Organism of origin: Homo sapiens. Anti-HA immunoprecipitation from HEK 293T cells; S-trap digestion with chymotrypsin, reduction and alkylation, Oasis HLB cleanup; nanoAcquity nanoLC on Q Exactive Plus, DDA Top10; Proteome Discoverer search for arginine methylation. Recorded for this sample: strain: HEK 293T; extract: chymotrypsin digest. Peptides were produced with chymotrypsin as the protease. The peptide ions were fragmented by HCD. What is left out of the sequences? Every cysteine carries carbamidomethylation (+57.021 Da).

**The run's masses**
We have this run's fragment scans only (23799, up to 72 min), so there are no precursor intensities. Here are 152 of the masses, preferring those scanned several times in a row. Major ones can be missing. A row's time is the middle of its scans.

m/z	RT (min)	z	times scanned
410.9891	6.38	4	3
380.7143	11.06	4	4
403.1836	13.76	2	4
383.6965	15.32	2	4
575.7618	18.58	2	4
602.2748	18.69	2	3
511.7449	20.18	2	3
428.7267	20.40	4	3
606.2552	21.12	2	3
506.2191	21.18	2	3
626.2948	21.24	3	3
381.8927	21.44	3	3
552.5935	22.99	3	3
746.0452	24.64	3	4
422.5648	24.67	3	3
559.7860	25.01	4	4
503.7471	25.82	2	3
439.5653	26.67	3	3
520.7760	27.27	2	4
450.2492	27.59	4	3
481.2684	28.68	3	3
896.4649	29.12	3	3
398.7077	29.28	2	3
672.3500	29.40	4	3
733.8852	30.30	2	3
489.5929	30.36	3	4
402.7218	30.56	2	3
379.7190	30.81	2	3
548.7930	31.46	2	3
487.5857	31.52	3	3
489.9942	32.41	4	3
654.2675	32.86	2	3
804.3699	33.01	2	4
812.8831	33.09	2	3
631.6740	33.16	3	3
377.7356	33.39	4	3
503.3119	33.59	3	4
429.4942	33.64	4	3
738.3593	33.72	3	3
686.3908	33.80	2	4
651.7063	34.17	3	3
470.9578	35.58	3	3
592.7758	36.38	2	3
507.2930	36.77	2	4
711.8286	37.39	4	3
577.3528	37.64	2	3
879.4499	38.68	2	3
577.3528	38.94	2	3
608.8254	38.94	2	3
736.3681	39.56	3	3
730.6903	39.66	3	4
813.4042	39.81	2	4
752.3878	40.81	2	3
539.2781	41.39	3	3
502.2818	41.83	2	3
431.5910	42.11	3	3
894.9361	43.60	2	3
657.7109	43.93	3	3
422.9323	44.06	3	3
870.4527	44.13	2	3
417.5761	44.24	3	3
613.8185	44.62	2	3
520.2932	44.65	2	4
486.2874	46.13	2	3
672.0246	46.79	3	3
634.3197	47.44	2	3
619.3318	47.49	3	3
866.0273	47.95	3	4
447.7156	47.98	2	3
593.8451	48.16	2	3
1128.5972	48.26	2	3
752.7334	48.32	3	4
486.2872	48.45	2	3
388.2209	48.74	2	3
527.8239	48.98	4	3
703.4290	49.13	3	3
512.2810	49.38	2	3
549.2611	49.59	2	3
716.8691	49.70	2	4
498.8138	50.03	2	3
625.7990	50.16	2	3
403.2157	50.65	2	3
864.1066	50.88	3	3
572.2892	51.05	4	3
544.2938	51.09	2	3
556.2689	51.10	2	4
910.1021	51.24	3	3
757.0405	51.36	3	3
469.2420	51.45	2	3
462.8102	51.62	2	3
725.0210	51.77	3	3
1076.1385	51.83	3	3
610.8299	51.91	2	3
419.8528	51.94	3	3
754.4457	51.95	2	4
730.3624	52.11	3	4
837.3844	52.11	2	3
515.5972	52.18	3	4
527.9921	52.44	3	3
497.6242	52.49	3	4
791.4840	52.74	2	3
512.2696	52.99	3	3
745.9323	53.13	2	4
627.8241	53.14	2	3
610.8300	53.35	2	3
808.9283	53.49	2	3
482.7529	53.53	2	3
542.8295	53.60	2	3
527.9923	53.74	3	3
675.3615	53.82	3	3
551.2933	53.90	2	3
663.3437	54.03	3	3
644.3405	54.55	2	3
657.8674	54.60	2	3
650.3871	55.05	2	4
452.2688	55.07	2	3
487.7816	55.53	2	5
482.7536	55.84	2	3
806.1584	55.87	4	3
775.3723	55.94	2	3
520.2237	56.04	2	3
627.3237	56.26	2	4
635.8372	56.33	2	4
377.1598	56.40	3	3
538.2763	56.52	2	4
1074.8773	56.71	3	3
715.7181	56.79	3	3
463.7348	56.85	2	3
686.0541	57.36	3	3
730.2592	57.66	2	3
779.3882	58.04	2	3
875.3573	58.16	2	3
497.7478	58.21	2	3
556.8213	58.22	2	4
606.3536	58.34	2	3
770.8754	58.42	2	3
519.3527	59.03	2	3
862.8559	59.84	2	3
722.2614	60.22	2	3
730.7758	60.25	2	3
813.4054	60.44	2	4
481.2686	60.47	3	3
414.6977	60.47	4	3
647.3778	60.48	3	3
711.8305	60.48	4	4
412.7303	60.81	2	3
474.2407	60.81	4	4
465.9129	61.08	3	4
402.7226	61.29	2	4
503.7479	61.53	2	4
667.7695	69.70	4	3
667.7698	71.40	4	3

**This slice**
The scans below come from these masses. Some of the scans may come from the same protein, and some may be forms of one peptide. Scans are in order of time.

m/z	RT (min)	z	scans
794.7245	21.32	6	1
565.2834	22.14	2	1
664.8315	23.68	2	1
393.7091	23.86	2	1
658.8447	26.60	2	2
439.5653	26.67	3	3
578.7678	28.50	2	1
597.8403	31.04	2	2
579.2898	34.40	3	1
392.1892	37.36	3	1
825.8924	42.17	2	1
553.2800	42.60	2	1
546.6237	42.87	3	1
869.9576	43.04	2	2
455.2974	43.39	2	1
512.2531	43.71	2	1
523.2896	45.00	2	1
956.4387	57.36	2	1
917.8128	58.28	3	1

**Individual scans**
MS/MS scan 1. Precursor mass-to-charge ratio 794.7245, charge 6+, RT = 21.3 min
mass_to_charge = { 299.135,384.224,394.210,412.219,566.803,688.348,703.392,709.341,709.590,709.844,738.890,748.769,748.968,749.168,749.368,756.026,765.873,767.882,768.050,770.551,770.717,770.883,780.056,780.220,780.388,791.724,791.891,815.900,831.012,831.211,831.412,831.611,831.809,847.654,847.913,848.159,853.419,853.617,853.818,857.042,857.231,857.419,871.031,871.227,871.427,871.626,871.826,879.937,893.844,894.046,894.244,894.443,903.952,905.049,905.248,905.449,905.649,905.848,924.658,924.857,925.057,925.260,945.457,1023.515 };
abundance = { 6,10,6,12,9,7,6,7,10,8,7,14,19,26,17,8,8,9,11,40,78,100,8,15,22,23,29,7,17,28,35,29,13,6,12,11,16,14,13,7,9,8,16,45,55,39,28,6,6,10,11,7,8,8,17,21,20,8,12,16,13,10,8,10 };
First choice: not identified

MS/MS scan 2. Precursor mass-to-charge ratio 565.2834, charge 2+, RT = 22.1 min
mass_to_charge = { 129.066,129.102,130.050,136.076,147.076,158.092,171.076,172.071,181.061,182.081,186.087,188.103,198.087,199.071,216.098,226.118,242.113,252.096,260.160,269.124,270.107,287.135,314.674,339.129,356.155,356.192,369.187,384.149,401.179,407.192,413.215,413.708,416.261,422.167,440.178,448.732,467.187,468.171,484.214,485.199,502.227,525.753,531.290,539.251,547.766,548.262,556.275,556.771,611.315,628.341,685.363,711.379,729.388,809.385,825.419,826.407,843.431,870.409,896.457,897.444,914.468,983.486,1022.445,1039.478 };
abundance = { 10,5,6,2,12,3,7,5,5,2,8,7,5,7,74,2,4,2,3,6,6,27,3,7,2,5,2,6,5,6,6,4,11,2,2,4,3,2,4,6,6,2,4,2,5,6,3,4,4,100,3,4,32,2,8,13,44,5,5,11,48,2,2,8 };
First choice: TNANTPDRLQ [0.99]
Protein: Chymotrypsinogen A (P00766, Bos taurus), a common contaminant
Fragment ions: 628.341: y_5, 216.098: b_2, 914.468: y_8, 843.431: y_7, 729.388: y_6, 287.135: b_3, 826.407: y_7-NH3, 147.076: y_1, 897.444: y_8-NH3, 416.261: y_3, 129.066: y_1-H2O, 825.419: y_7-H2O, 186.087: int. NA, 199.071: b_2-NH3, 188.103: a_2, 130.050: y_1-NH3, 269.124: b_3-H2O, 413.215: y_7-H2O²⁺, 384.149: b_4-NH3, 485.199: b_5-NH3, 502.227: b_5, 270.107: b_3-NH3, 896.457: y_8-H2O, 198.087: b_2-H2O, 870.409: b_8, 401.179: b_4, 356.192: y_6-H2O²⁺, 611.315: y_5-NH3, 531.290: y_4, 556.771: precursor-NH3²⁺, 448.732: y_8-H2O²⁺, 413.708: y_7-NH3²⁺, 711.379: y_6-H2O, 484.214: b_5-H2O, 314.674: y_5²⁺, 158.092: int. NA-CO, 260.160: y_2, 556.275: precursor-H2O²⁺, 369.187: int. PDR, 983.486: b_9

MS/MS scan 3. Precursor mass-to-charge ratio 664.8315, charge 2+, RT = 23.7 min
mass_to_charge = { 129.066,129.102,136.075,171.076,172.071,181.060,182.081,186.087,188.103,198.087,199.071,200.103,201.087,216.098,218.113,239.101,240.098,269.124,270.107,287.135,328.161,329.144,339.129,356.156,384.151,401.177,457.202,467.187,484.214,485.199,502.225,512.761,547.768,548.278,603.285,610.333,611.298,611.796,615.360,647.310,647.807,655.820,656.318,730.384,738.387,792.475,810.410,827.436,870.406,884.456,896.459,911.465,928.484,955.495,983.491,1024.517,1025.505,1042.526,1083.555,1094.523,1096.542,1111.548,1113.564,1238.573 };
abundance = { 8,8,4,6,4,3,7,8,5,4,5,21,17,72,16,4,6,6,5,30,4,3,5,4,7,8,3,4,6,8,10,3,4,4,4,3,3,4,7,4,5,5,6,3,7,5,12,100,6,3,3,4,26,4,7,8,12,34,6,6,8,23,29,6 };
Compared with scan 2, the neutral mass is about 199.10 Da heavier. Shared peaks include that scan's b_2, b_3, b_4, b_5, b_8 and b_9. Moved by the same mass: scan 2's y_3 to 615.360 (y_5 here), y_4 to 730.384 (y_6 here), y_5 to 827.436 (y_7 here), y_6 to 928.484 (y_8 here), y_7 to 1042.526 (y_9 here).
First choice: TNANTPDRLQQA [0.99]
Protein: Chymotrypsinogen A (P00766, Bos taurus), a common contaminant
Fragment ions: 827.436: y_7, 216.098: b_2, 1042.526: y_9, 287.135: b_3, 1113.564: y_10, 928.484: y_8, 1111.548: b_10, 200.103: y_2-H2O, 201.087: y_2-NH3, 218.113: y_2, 1025.505: y_9-NH3, 810.410: y_7-NH3, 502.225: b_5, 485.199: b_5-NH3, 401.177: b_4, 186.087: int. NA, 1024.517: y_9-H2O, 1096.542: y_10-NH3, 615.360: y_5, 983.491: b_9, 738.387: int. PDRLQQ, 384.151: b_4-NH3, 269.124: b_3-H2O, 484.214: b_5-H2O, 870.406: b_8, 1083.555: a_10, 656.318: precursor-NH3²⁺, 1094.523: b_10-NH3, 655.820: precursor-H2O²⁺, 188.103: a_2, 270.107: b_3-NH3, 199.071: b_2-NH3, 198.087: b_2-H2O, 611.796: b_11-NH3²⁺, 955.495: a_9, 328.161: y_3-H2O, 547.768: b_10-NH3²⁺, 548.278: y_10-H2O²⁺, 911.465: y_8-NH3, 611.298: b_11-H2O²⁺, 610.333: int. PDRLQ, 730.384: y_6, 512.761: y_9-H2O²⁺, 329.144: y_3-NH3

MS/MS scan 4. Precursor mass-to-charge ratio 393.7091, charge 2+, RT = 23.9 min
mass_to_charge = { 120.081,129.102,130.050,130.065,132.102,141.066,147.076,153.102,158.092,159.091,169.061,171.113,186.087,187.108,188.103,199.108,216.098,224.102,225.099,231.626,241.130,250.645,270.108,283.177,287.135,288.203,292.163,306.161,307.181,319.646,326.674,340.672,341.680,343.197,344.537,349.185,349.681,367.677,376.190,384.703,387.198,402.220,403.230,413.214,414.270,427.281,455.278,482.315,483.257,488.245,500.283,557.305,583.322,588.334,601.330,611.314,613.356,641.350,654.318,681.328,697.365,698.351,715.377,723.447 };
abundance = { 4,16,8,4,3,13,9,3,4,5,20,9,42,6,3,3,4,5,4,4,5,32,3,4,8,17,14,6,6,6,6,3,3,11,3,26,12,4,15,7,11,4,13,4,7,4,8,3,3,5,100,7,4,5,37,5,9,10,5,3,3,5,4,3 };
First choice: ANTPDRL [0.99]
Protein: Chymotrypsinogen A (P00766, Bos taurus), a common contaminant
Fragment ions: 500.283: y_4, 186.087: b_2, 601.330: y_5, 250.645: y_4²⁺, 349.185: y_6-H2O²⁺, 169.061: b_2-NH3, 288.203: y_2, 292.163: y_5-H2O²⁺, 403.230: y_3, 349.681: y_6-NH3²⁺, 171.113: int. TP-CO, 287.135: b_3, 384.703: precursor-H2O²⁺, 319.646: b_6-NH3²⁺, 698.351: y_6-NH3, 158.092: a_2, 216.098: int. NT, 583.322: y_5-H2O, 715.377: y_6, 199.108: int. TP, 270.108: b_3-NH3, 697.365: y_6-H2O, 132.102: y_1, 483.257: y_4-NH3, 188.103: int. NT-CO

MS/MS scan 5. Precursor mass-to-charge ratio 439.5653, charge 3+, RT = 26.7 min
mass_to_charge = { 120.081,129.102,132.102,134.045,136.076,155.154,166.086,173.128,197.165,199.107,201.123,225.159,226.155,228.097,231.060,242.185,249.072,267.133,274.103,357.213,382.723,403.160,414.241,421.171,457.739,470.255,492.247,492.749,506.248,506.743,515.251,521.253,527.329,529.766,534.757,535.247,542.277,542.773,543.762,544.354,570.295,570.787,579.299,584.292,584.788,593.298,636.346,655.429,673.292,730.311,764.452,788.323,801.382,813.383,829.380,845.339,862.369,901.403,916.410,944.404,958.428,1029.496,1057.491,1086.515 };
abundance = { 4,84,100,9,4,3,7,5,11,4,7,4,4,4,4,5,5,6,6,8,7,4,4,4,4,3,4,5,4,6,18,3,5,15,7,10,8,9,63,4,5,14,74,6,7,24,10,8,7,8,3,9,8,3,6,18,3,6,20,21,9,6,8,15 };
First choice: KIDGSEQRDGVL [0.98]
Fragment ions: 132.102: y_1, 543.762: b_10²⁺, 593.298: b_11²⁺, 515.251: b_9²⁺, 1086.515: b_10, 535.247: b_10-NH3²⁺, 357.213: b_3, 1057.491: y_10-H2O, 584.788: b_11-NH3²⁺, 534.757: b_10-H2O²⁺, 1029.496: b_9, 506.743: b_9-NH3²⁺, 584.292: b_11-H2O²⁺, 274.103: int. GSE, 242.185: b_2, 457.739: b_8²⁺, 506.248: b_9-H2O²⁺, 225.159: b_2-NH3, 199.107: b_4-NH3²⁺

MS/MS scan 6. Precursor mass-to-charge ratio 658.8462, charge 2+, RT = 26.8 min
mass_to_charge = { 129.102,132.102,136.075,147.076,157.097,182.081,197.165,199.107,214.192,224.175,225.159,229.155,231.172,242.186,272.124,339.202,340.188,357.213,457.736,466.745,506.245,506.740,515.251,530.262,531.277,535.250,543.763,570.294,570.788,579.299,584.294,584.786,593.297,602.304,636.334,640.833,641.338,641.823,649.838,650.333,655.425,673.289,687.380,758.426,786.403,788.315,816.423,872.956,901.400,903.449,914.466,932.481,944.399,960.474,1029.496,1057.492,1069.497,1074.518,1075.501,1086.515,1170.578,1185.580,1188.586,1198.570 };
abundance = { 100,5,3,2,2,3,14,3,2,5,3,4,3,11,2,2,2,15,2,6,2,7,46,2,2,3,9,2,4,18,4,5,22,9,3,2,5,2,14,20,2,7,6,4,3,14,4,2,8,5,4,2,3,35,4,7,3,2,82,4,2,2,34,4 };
Same neutral mass as scan 5, at another charge and at about the same time. The peaks in common include scan 5's b_3, b_8²⁺, b_9, b_9²⁺, b_10, b_10²⁺, b_11²⁺ and y_1.
First choice: KIDGSEQRDGVL [0.98]
Fragment ions: 129.102: int. GV-CO, 1075.501: y_10, 515.251: b_9²⁺, 960.474: y_9, 1188.586: y_11, 593.297: b_11²⁺, 650.333: precursor-NH3²⁺, 357.213: b_3, 649.838: precursor-H2O²⁺, 242.186: b_2, 543.763: b_10²⁺, 1057.492: y_10-H2O, 506.740: b_9-NH3²⁺, 687.380: y_6, 903.449: y_8, 132.102: y_1, 584.786: b_11-NH3²⁺, 224.175: b_2-H2O, 1029.496: b_9, 584.294: b_11-H2O²⁺, 1086.515: b_10, 914.466: b_8, 816.423: y_7, 231.172: y_2, 225.159: b_2-NH3, 535.250: b_10-NH3²⁺, 1069.497: b_10-NH3, 214.192: a_2, 339.202: b_3-H2O, 457.736: b_8²⁺, 506.245: b_9-H2O²⁺, 1185.580: b_11, 157.097: int. GV, 340.188: b_3-NH3, 272.124: int. DGV, 1170.578: y_11-H2O

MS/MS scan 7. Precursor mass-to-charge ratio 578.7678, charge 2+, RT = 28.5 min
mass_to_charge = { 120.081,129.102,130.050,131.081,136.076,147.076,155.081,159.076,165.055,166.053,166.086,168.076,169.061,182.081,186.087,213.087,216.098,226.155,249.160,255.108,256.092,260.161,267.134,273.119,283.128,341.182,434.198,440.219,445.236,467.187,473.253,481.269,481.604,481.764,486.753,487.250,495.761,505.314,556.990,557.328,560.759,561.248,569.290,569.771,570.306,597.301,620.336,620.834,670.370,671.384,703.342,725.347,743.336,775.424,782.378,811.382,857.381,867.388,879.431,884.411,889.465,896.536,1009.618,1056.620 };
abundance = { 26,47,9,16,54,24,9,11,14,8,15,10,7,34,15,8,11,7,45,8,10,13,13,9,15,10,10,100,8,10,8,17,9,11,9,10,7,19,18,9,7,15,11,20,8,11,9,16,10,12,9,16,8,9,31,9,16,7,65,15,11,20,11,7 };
First choice: QGSPDKFNTY [0.90]
Protein: Protein unc-13 homolog B (UNC13B, O14795)
Fragment ions: 136.076: Y immonium, 182.081: y_1, 120.081: F immonium, 857.381: b_8-NH3, 283.128: y_2, 884.411: y_7, 186.087: b_2, 256.092: b_3-NH3, 341.182: int. PDK, 434.198: y_7-NH3²⁺, 467.187: b_5-H2O, 168.076: b_2-H2O, 273.119: b_3, 703.342: int. PDKFNT, 743.336: b_7-NH3, 255.108: b_3-H2O, 867.388: y_7-NH3, 169.061: b_2-NH3

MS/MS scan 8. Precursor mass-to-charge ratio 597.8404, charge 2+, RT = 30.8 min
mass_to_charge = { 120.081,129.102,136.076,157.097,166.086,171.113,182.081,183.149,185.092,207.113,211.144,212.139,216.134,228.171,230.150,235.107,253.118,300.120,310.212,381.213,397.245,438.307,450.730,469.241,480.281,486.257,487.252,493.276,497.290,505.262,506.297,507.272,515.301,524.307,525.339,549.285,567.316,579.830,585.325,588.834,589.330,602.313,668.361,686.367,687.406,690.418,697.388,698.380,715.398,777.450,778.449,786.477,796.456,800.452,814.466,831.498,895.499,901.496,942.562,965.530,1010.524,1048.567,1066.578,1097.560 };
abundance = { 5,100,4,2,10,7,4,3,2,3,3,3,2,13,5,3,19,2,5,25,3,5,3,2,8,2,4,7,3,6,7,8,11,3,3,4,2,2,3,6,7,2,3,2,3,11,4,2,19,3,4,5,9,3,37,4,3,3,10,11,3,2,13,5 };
First choice: KTSTSPIVKSF [0.90]
Fragment ions: 814.466: b_8, 381.213: y_3, 715.398: b_7, 253.118: y_2, 228.171: int. VK, 1066.578: y_10, 965.530: y_9, 515.301: b_10²⁺, 690.418: y_6, 942.562: b_9, 166.086: y_1, 796.456: b_8-H2O, 480.281: y_4, 506.297: b_10-H2O²⁺, 589.330: precursor-NH3²⁺, 588.834: precursor-H2O²⁺, 505.262: b_5, 310.212: int. PIV, 230.150: b_2, 120.081: F immonium, 438.307: int. PIVK, 487.252: b_5-H2O, 697.388: b_7-H2O, 687.406: a_7, 777.450: y_7, 212.139: b_2-H2O, 525.339: int. PIVKS, 183.149: int. PI-CO, 397.245: int. SPIV, 211.144: int. PI, 235.107: y_2-H2O, 1048.567: y_10-H2O, 157.097: int. SP-CO, 185.092: int. SP, 602.313: b_6, 216.134: int. KS

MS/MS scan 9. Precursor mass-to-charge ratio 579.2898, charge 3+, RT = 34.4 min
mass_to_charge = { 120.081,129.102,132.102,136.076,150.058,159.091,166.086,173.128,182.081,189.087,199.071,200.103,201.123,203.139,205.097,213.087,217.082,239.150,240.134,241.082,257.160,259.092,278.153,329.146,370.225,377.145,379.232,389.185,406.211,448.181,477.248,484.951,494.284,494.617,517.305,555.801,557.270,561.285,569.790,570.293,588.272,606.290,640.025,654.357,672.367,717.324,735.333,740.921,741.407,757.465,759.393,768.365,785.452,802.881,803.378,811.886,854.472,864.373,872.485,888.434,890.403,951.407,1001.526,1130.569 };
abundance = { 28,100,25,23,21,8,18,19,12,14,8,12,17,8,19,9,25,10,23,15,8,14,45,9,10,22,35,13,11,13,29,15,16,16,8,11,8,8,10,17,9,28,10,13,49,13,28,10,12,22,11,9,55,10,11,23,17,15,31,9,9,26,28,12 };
First choice: LSVRESLSEEEAQKM [0.99]
Protein: Serrate RNA effector molecule homolog (SRRT, Q9BXP5)
Fragment ions: 785.452: b_7, 672.367: b_6, 278.153: y_2, 872.485: b_8, 477.248: y_4, 735.333: y_6, 606.290: y_5, 1001.526: b_9, 951.407: y_8, 217.082: int. ES, 811.886: y_14²⁺, 150.058: y_1, 173.128: a_2, 201.123: b_2, 854.472: b_8-H2O, 241.082: int. EE-H2O, 864.373: y_7, 259.092: int. EE, 189.087: int. ES-CO, 717.324: y_6-H2O, 654.357: b_6-H2O, 389.185: y_3-NH3, 200.103: int. AQ, 1130.569: b_10, 803.378: y_14-NH3²⁺, 406.211: y_3, 802.881: y_14-H2O²⁺, 329.146: int. EAQ, 768.365: y_13²⁺, 257.160: int. QK, 199.071: int. ES-H2O, 557.270: b_10-NH3²⁺

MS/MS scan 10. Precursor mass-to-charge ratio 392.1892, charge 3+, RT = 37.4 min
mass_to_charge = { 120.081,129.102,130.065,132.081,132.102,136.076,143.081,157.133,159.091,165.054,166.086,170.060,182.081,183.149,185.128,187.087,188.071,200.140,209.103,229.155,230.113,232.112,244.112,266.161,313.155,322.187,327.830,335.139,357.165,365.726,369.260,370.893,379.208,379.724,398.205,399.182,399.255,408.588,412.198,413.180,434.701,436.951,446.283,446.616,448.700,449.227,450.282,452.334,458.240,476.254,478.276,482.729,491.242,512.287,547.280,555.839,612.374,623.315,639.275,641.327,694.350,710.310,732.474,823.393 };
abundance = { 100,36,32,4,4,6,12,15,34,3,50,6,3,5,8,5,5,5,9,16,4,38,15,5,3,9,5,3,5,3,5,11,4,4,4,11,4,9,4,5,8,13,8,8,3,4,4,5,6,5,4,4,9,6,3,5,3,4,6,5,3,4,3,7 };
First choice: LAHKDEEWF [0.90]
Protein: Serrate RNA effector molecule homolog (SRRT, Q9BXP5)
Fragment ions: 120.081: F immonium, 166.086: y_1, 159.091: W immonium, 157.133: a_2, 322.187: b_3, 185.128: b_2, 823.393: b_7, 450.282: b_4, 412.198: b_7²⁺, 694.350: b_6

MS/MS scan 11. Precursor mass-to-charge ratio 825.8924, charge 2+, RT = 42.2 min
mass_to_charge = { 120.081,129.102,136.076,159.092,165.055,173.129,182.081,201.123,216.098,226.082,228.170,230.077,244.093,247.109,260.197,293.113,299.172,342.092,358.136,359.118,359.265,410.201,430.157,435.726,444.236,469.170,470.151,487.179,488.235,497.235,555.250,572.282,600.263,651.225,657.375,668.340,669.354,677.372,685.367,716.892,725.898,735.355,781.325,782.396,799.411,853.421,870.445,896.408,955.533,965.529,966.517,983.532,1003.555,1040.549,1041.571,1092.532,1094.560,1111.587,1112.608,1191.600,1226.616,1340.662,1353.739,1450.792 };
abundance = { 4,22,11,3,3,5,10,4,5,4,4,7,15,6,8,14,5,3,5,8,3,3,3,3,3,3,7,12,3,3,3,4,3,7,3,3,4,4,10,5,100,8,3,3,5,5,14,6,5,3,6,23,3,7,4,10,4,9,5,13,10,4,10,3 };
First choice: KWEQINALGADNEY [0.99]
Protein: Protein unc-13 homolog B (UNC13B, O14795)
Fragment ions: 983.532: b_8, 244.093: int. GAD, 870.445: b_7, 293.113: y_2-H2O, 136.076: Y immonium, 182.081: y_1, 1226.616: b_11, 685.367: b_5, 1111.587: b_10, 359.118: int. DNE, 735.355: b_13²⁺, 651.225: y_6-NH3, 1040.549: b_9, 799.411: b_6, 955.533: a_8, 853.421: b_7-NH3, 358.136: int. GADN, 299.172: int. INA, 572.282: b_4, 1340.662: b_12, 1094.560: b_10-NH3, 159.092: W immonium, 657.375: a_5, 435.726: b_7²⁺, 430.157: int. ADNE, 555.250: b_4-NH3, 668.340: b_5-NH3, 965.529: b_8-H2O

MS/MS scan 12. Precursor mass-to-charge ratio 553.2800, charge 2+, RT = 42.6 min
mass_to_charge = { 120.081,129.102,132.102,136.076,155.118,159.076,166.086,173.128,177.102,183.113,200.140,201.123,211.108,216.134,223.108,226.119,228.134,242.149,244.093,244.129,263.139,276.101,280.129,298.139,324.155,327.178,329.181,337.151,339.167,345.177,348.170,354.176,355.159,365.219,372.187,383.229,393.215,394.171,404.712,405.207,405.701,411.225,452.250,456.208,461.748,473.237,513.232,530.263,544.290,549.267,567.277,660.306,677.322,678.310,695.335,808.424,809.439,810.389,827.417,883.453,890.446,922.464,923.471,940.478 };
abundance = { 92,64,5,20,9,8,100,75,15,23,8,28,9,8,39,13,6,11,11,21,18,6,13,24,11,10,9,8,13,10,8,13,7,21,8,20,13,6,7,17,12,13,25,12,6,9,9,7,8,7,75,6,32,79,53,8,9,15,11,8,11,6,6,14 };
First choice: [Gln->pyro-Glu]-QVSLQDKTGF [0.99]
Protein: Chymotrypsinogen A (P00766, Bos taurus) (or a close relative), a common contaminant
Fragment ions: 166.086: y_1, 120.081: F immonium, 678.310: y_6-NH3, 173.128: int. SL-CO, 567.277: y_5, 695.335: y_6, 223.108: y_2, 677.322: y_6-H2O, 201.123: int. SL, 452.250: y_4, 298.139: b_3, 183.113: a_2, 244.129: int. DK, 383.229: a_4, 940.478: b_9, 393.215: b_4-H2O, 339.167: y_6-H2O²⁺, 280.129: b_3-H2O, 411.225: b_4, 324.155: y_3, 244.093: int. QD, 242.149: int. LQ, 345.177: int. DKT, 211.108: b_2, 329.181: int. SLQ, 473.237: int. QDKT, 372.187: int. QDK, 883.453: b_8, 159.076: int. TG, 216.134: int. DK-CO, 808.424: y_7, 348.170: y_6²⁺, 549.267: y_5-H2O, 404.712: y_7²⁺, 923.471: b_9-H2O 13C, 922.464: b_9-H2O

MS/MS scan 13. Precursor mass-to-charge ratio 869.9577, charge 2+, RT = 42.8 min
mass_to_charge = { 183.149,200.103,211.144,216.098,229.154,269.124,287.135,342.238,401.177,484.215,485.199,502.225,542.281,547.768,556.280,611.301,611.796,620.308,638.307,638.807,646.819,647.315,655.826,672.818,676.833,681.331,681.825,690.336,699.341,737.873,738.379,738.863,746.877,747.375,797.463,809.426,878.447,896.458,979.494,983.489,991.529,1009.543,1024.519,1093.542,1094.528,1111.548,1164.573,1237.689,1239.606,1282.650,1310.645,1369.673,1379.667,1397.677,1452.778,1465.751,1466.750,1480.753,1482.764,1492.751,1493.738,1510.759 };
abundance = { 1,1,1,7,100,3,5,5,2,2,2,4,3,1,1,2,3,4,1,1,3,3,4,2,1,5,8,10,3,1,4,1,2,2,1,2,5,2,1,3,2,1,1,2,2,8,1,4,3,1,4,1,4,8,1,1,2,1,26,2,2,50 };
Compared with scan 3, this peptide measures about 410.25 Da heavier. Shared peaks include scan 3's b_2, b_3, b_4, b_5, b_9 and b_10. Shifted by that mass: scan 3's y_7 to 1237.689 (y_11 here), y_9 to 1452.778 (y_13 here).
First choice: TNANTPDRLQQASLPL [0.99]
Protein: Chymotrypsinogen A (P00766, Bos taurus), a common contaminant
Fragment ions: 229.154: y_2, 1510.759: b_14, 1482.764: a_14, 690.336: b_13-H2O²⁺, 1397.677: b_13, 1111.548: b_10, 216.098: b_2, 342.238: y_3, 287.135: b_3, 1237.689: y_11, 1310.645: b_12, 620.308: b_11²⁺, 655.826: b_12²⁺, 1379.667: b_13-H2O, 502.225: b_5, 269.124: b_3-H2O, 611.796: b_11-NH3²⁺, 647.315: b_12-NH3²⁺, 646.819: b_12-H2O²⁺, 1239.606: b_11, 983.489: b_9, 699.341: b_13²⁺, 611.301: b_11-H2O²⁺, 401.177: b_4, 1093.542: b_10-H2O, 1493.738: b_14-NH3, 485.199: b_5-NH3, 747.375: b_14-NH3²⁺, 1492.751: b_14-H2O, 484.215: b_5-H2O, 746.877: b_14-H2O²⁺, 1094.528: b_10-NH3, 556.280: b_10²⁺, 1369.673: a_13, 211.144: y_2-H2O, 1282.650: a_12, 200.103: int. QA, 547.768: b_10-NH3²⁺, 1452.778: y_13

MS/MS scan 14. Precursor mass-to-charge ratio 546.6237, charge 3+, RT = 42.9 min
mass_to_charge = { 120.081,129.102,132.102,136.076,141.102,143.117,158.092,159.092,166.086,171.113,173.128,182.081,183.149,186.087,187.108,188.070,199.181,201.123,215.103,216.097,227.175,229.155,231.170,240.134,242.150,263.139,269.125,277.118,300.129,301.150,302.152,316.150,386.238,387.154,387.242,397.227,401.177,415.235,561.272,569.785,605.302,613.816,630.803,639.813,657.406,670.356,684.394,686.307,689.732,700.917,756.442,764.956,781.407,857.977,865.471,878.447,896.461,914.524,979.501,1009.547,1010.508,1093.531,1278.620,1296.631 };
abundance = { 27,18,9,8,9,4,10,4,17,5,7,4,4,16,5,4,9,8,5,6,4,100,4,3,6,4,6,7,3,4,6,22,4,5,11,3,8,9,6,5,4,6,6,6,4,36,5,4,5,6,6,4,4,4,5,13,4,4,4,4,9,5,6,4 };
Relative to scan 13, the neutral mass is about 101.05 Da lighter. The peaks in common include that scan's y_2. Moved by the same mass, divided by the ion's charge: scan 13's b_3 to 186.087 (b_2 here), b_4 to 300.129 (b_3 here), b_5 to 401.177 (b_4 here), b_10 to 1010.508 (b_9 here), b_11²⁺ to 569.785 (b_10²⁺ here).
First choice: NANTPDRLQQASLPL [0.99]
Protein: Chymotrypsinogen A (P00766, Bos taurus), a common contaminant
Fragment ions: 229.155: y_2, 186.087: b_2, 158.092: a_2, 1010.508: b_9, 132.102: y_1, 401.177: b_4, 561.272: b_10-NH3²⁺, 639.813: b_12-H2O²⁺, 1278.620: b_12-H2O, 569.785: b_10²⁺, 605.302: b_11²⁺, 1296.631: b_12, 300.129: b_3

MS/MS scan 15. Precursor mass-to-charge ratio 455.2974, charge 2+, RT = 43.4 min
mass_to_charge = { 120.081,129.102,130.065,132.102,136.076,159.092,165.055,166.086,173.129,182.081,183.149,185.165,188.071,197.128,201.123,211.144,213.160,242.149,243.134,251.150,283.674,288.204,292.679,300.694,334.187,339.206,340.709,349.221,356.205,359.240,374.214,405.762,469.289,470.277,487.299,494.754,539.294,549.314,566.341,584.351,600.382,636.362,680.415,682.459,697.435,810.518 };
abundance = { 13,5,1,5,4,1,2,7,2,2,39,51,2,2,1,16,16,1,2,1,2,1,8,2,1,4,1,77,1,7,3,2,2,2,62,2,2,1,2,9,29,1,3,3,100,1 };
First choice: VLPIQARL [0.99]
Protein: Serrate RNA effector molecule homolog (SRRT, Q9BXP5)
Fragment ions: 697.435: y_6, 349.221: y_6²⁺, 487.299: y_4, 185.165: a_2, 183.149: int. LP-CO, 600.382: y_5, 213.160: b_2, 211.144: int. LP, 359.240: y_3, 132.102: y_1, 300.694: y_5²⁺, 566.341: int. PIQAR, 405.762: y_7²⁺, 469.289: y_4-H2O, 810.518: y_7, 242.149: int. IQ, 288.204: y_2, 340.709: y_6-NH3²⁺, 356.205: int. QAR

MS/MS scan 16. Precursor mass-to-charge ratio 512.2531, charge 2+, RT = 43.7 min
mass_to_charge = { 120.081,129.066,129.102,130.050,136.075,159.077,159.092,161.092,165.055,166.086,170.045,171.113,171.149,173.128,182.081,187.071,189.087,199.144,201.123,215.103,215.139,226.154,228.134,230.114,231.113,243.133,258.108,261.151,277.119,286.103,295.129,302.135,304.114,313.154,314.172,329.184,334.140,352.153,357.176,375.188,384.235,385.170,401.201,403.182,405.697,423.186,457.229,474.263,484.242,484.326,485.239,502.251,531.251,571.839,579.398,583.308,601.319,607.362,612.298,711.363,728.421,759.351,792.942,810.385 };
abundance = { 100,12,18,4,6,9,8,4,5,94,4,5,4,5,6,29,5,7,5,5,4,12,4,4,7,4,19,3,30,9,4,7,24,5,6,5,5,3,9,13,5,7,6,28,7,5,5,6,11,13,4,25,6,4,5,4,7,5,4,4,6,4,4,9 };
First choice: TSDVVVAGEF [0.99]
Protein: Chymotrypsinogen A (P00766, Bos taurus) (or a close relative), a common contaminant
Fragment ions: 120.081: F immonium, 166.086: y_1, 277.119: y_2-H2O, 187.071: int. GE, 403.182: b_4, 502.251: b_5, 304.114: b_3, 258.108: int. AGE, 375.188: a_4, 129.066: int. AG, 484.242: b_5-H2O, 357.176: int. VAGE, 286.103: b_3-H2O, 159.077: int. GE-CO, 302.135: int. SDV, 199.144: int. VV, 385.170: b_4-H2O, 601.319: b_6, 314.172: int. DVV, 401.201: int. SDVV, 423.186: y_4, 171.113: int. VA, 334.140: y_3-H2O, 189.087: b_2, 215.103: int. DV, 161.092: a_2, 583.308: b_6-H2O, 711.363: b_8-H2O, 295.129: y_2, 171.149: int. VV-CO, 228.134: int. VAG, 352.153: y_3

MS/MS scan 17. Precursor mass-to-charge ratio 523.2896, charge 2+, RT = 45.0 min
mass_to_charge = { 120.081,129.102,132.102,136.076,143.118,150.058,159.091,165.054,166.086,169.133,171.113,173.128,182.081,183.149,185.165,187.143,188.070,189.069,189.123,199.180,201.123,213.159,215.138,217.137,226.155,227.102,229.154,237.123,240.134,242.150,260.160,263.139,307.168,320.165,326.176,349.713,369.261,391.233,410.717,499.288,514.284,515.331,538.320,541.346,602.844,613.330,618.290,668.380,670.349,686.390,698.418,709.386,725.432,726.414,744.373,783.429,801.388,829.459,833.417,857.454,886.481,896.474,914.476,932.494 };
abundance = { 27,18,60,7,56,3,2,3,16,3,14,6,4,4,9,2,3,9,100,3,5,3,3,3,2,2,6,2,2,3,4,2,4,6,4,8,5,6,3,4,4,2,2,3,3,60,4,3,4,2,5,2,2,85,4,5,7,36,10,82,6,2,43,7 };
First choice: IVREDLMGL [0.99]
Protein: Fragile X messenger ribonucleoprotein 1 (FMR1, Q06787)
Fragment ions: 189.123: y_2, 726.414: b_6, 857.454: b_7, 613.330: b_5, 132.102: y_1, 914.476: b_8, 829.459: a_7, 171.113: y_2-H2O, 833.417: y_7, 189.069: int. MG, 185.165: a_2, 932.494: y_8, 886.481: a_8, 320.165: y_3, 698.418: a_6, 369.261: b_3, 307.168: b_5²⁺, 514.284: precursor-H2O²⁺, 213.159: b_2, 709.386: b_6-NH3, 896.474: b_8-H2O

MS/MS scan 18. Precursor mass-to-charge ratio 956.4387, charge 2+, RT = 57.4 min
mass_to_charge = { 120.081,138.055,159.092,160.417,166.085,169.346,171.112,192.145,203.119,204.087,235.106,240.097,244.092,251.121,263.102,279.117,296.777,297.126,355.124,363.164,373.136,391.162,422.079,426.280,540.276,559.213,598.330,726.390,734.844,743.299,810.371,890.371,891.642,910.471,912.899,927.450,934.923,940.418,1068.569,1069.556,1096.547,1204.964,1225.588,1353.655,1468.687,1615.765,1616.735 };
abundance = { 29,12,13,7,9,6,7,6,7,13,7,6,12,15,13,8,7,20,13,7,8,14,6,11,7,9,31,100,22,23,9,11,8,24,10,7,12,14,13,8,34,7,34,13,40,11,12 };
First choice: VAVRGDQPSWEQDFMF [0.99]
Protein: Protein unc-13 homolog B (UNC13B, O14795)
Fragment ions: 726.390: b_7, 1468.687: b_13, 1096.547: b_10, 1225.588: b_11, 598.330: b_6, 120.081: F immonium, 910.471: b_9, 743.299: int. PSWEQD, 734.844: b_13²⁺, 297.126: y_2, 391.162: int. QDF, 159.092: W immonium, 1353.655: b_12, 355.124: int. EQD-H2O, 263.102: int. DF, 244.092: int. DQ, 1615.765: b_14, 426.280: b_4, 559.213: y_4, 166.085: y_1, 279.117: y_2-H2O, 373.136: int. EQD, 171.112: b_2, 540.276: b_10-NH3²⁺, 235.106: int. DF-CO

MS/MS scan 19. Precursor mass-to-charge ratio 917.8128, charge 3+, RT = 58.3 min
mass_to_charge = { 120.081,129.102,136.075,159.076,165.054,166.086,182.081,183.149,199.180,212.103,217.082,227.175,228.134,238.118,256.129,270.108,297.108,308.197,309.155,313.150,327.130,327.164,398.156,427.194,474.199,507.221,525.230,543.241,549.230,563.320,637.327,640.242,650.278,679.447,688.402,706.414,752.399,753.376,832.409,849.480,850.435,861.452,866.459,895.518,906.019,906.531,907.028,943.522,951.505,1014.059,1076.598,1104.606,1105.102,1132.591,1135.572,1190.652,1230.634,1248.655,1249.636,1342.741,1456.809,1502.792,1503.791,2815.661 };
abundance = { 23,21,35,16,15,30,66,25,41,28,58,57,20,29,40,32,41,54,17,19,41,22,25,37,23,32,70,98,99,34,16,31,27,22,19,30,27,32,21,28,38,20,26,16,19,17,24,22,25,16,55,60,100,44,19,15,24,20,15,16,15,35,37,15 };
First choice: ASEPGTPPLPTSLPSQNPILKNITDY isolated at M+1 [0.80] or ASEPGTPPLPTSLPSQ[Deamidated]NPILKNITDY [0.05]
Deamidation and a 13C precursor both add about 1 Da.
Protein: Serrate RNA effector molecule homolog (SRRT, Q9BXP5)
Fragment ions for the leading candidate: 1105.102: y_20²⁺ 13C, 543.241: b_6, 525.230: b_6-H2O, 182.081: y_1, 1104.606: y_20²⁺, 1076.598: y_9, 308.197: int. PPL, 297.108: y_2, 256.129: int. PGT, 850.435: b_9, 1503.791: y_13 13C, 427.194: int. PSQN, 136.075: Y immonium, 1502.792: y_13, 563.320: int. PGTPPL, 753.376: y_6, 270.108: b_3-H2O, 238.118: int. PGT-H2O, 866.459: y_7, 398.156: y_3, 1230.634: b_13-H2O, 679.447: int. PILKNI, 832.409: b_9-H2O, 1248.655: b_13, 1135.572: b_12, 313.150: int. PSQ, 159.076: b_2, 637.327: int. PSQNPI, 1190.652: y_10

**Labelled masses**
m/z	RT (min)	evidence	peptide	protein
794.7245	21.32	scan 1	not assigned	-
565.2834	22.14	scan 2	TNANTPDRLQ	Chymotrypsinogen A (P00766) of Bos taurus, a contaminant
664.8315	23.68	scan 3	TNANTPDRLQQA	Chymotrypsinogen A (P00766) of Bos taurus, a contaminant
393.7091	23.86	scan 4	ANTPDRL	Chymotrypsinogen A (P00766) of Bos taurus, a contaminant
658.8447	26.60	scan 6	KIDGSEQRDGVL	-
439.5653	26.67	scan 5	KIDGSEQRDGVL	-
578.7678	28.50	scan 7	QGSPDKFNTY	UNC13B
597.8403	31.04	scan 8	KTSTSPIVKSF	-
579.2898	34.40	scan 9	LSVRESLSEEEAQKM	SRRT
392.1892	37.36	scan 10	LAHKDEEWF	SRRT
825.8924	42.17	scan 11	KWEQINALGADNEY	UNC13B
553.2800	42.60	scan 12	[Gln->pyro-Glu]-QVSLQDKTGF	Chymotrypsinogen A (P00766) of Bos taurus (or a close relative), a contaminant
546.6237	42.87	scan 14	NANTPDRLQQASLPL	Chymotrypsinogen A (P00766) of Bos taurus, a contaminant
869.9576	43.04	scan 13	TNANTPDRLQQASLPL	Chymotrypsinogen A (P00766) of Bos taurus, a contaminant
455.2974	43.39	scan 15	VLPIQARL	SRRT
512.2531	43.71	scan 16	TSDVVVAGEF	Chymotrypsinogen A (P00766) of Bos taurus (or a close relative), a contaminant
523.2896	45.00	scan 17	IVREDLMGL	FMR1
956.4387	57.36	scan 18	VAVRGDQPSWEQDFMF	UNC13B
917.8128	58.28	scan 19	ASEPGTPPLPTSLPSQNPILKNITDY isolated at M+1 (uncertain)	SRRT

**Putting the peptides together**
- Scans 2, 3, 4, 12, 13, 14 and 16: 7 peptides of Chymotrypsinogen A (P00766, Bos taurus), a common contaminant. These scans cover residues 30-39, 62-71 and 147-162 of its 245 residues. 2 of the peptides could also come from a close relative.
- Scans 7, 11 and 18: 3 peptides of Protein unc-13 homolog B (UNC13B, O14795). These scans cover residues 14-23, 36-51 and 144-157 of its 1591 residues.
- Scans 9, 10, 15 and 19: 4 peptides of Serrate RNA effector molecule homolog (SRRT, Q9BXP5). These scans cover residues 127-134, 189-197, 539-564 and 674-688 of its 876 residues.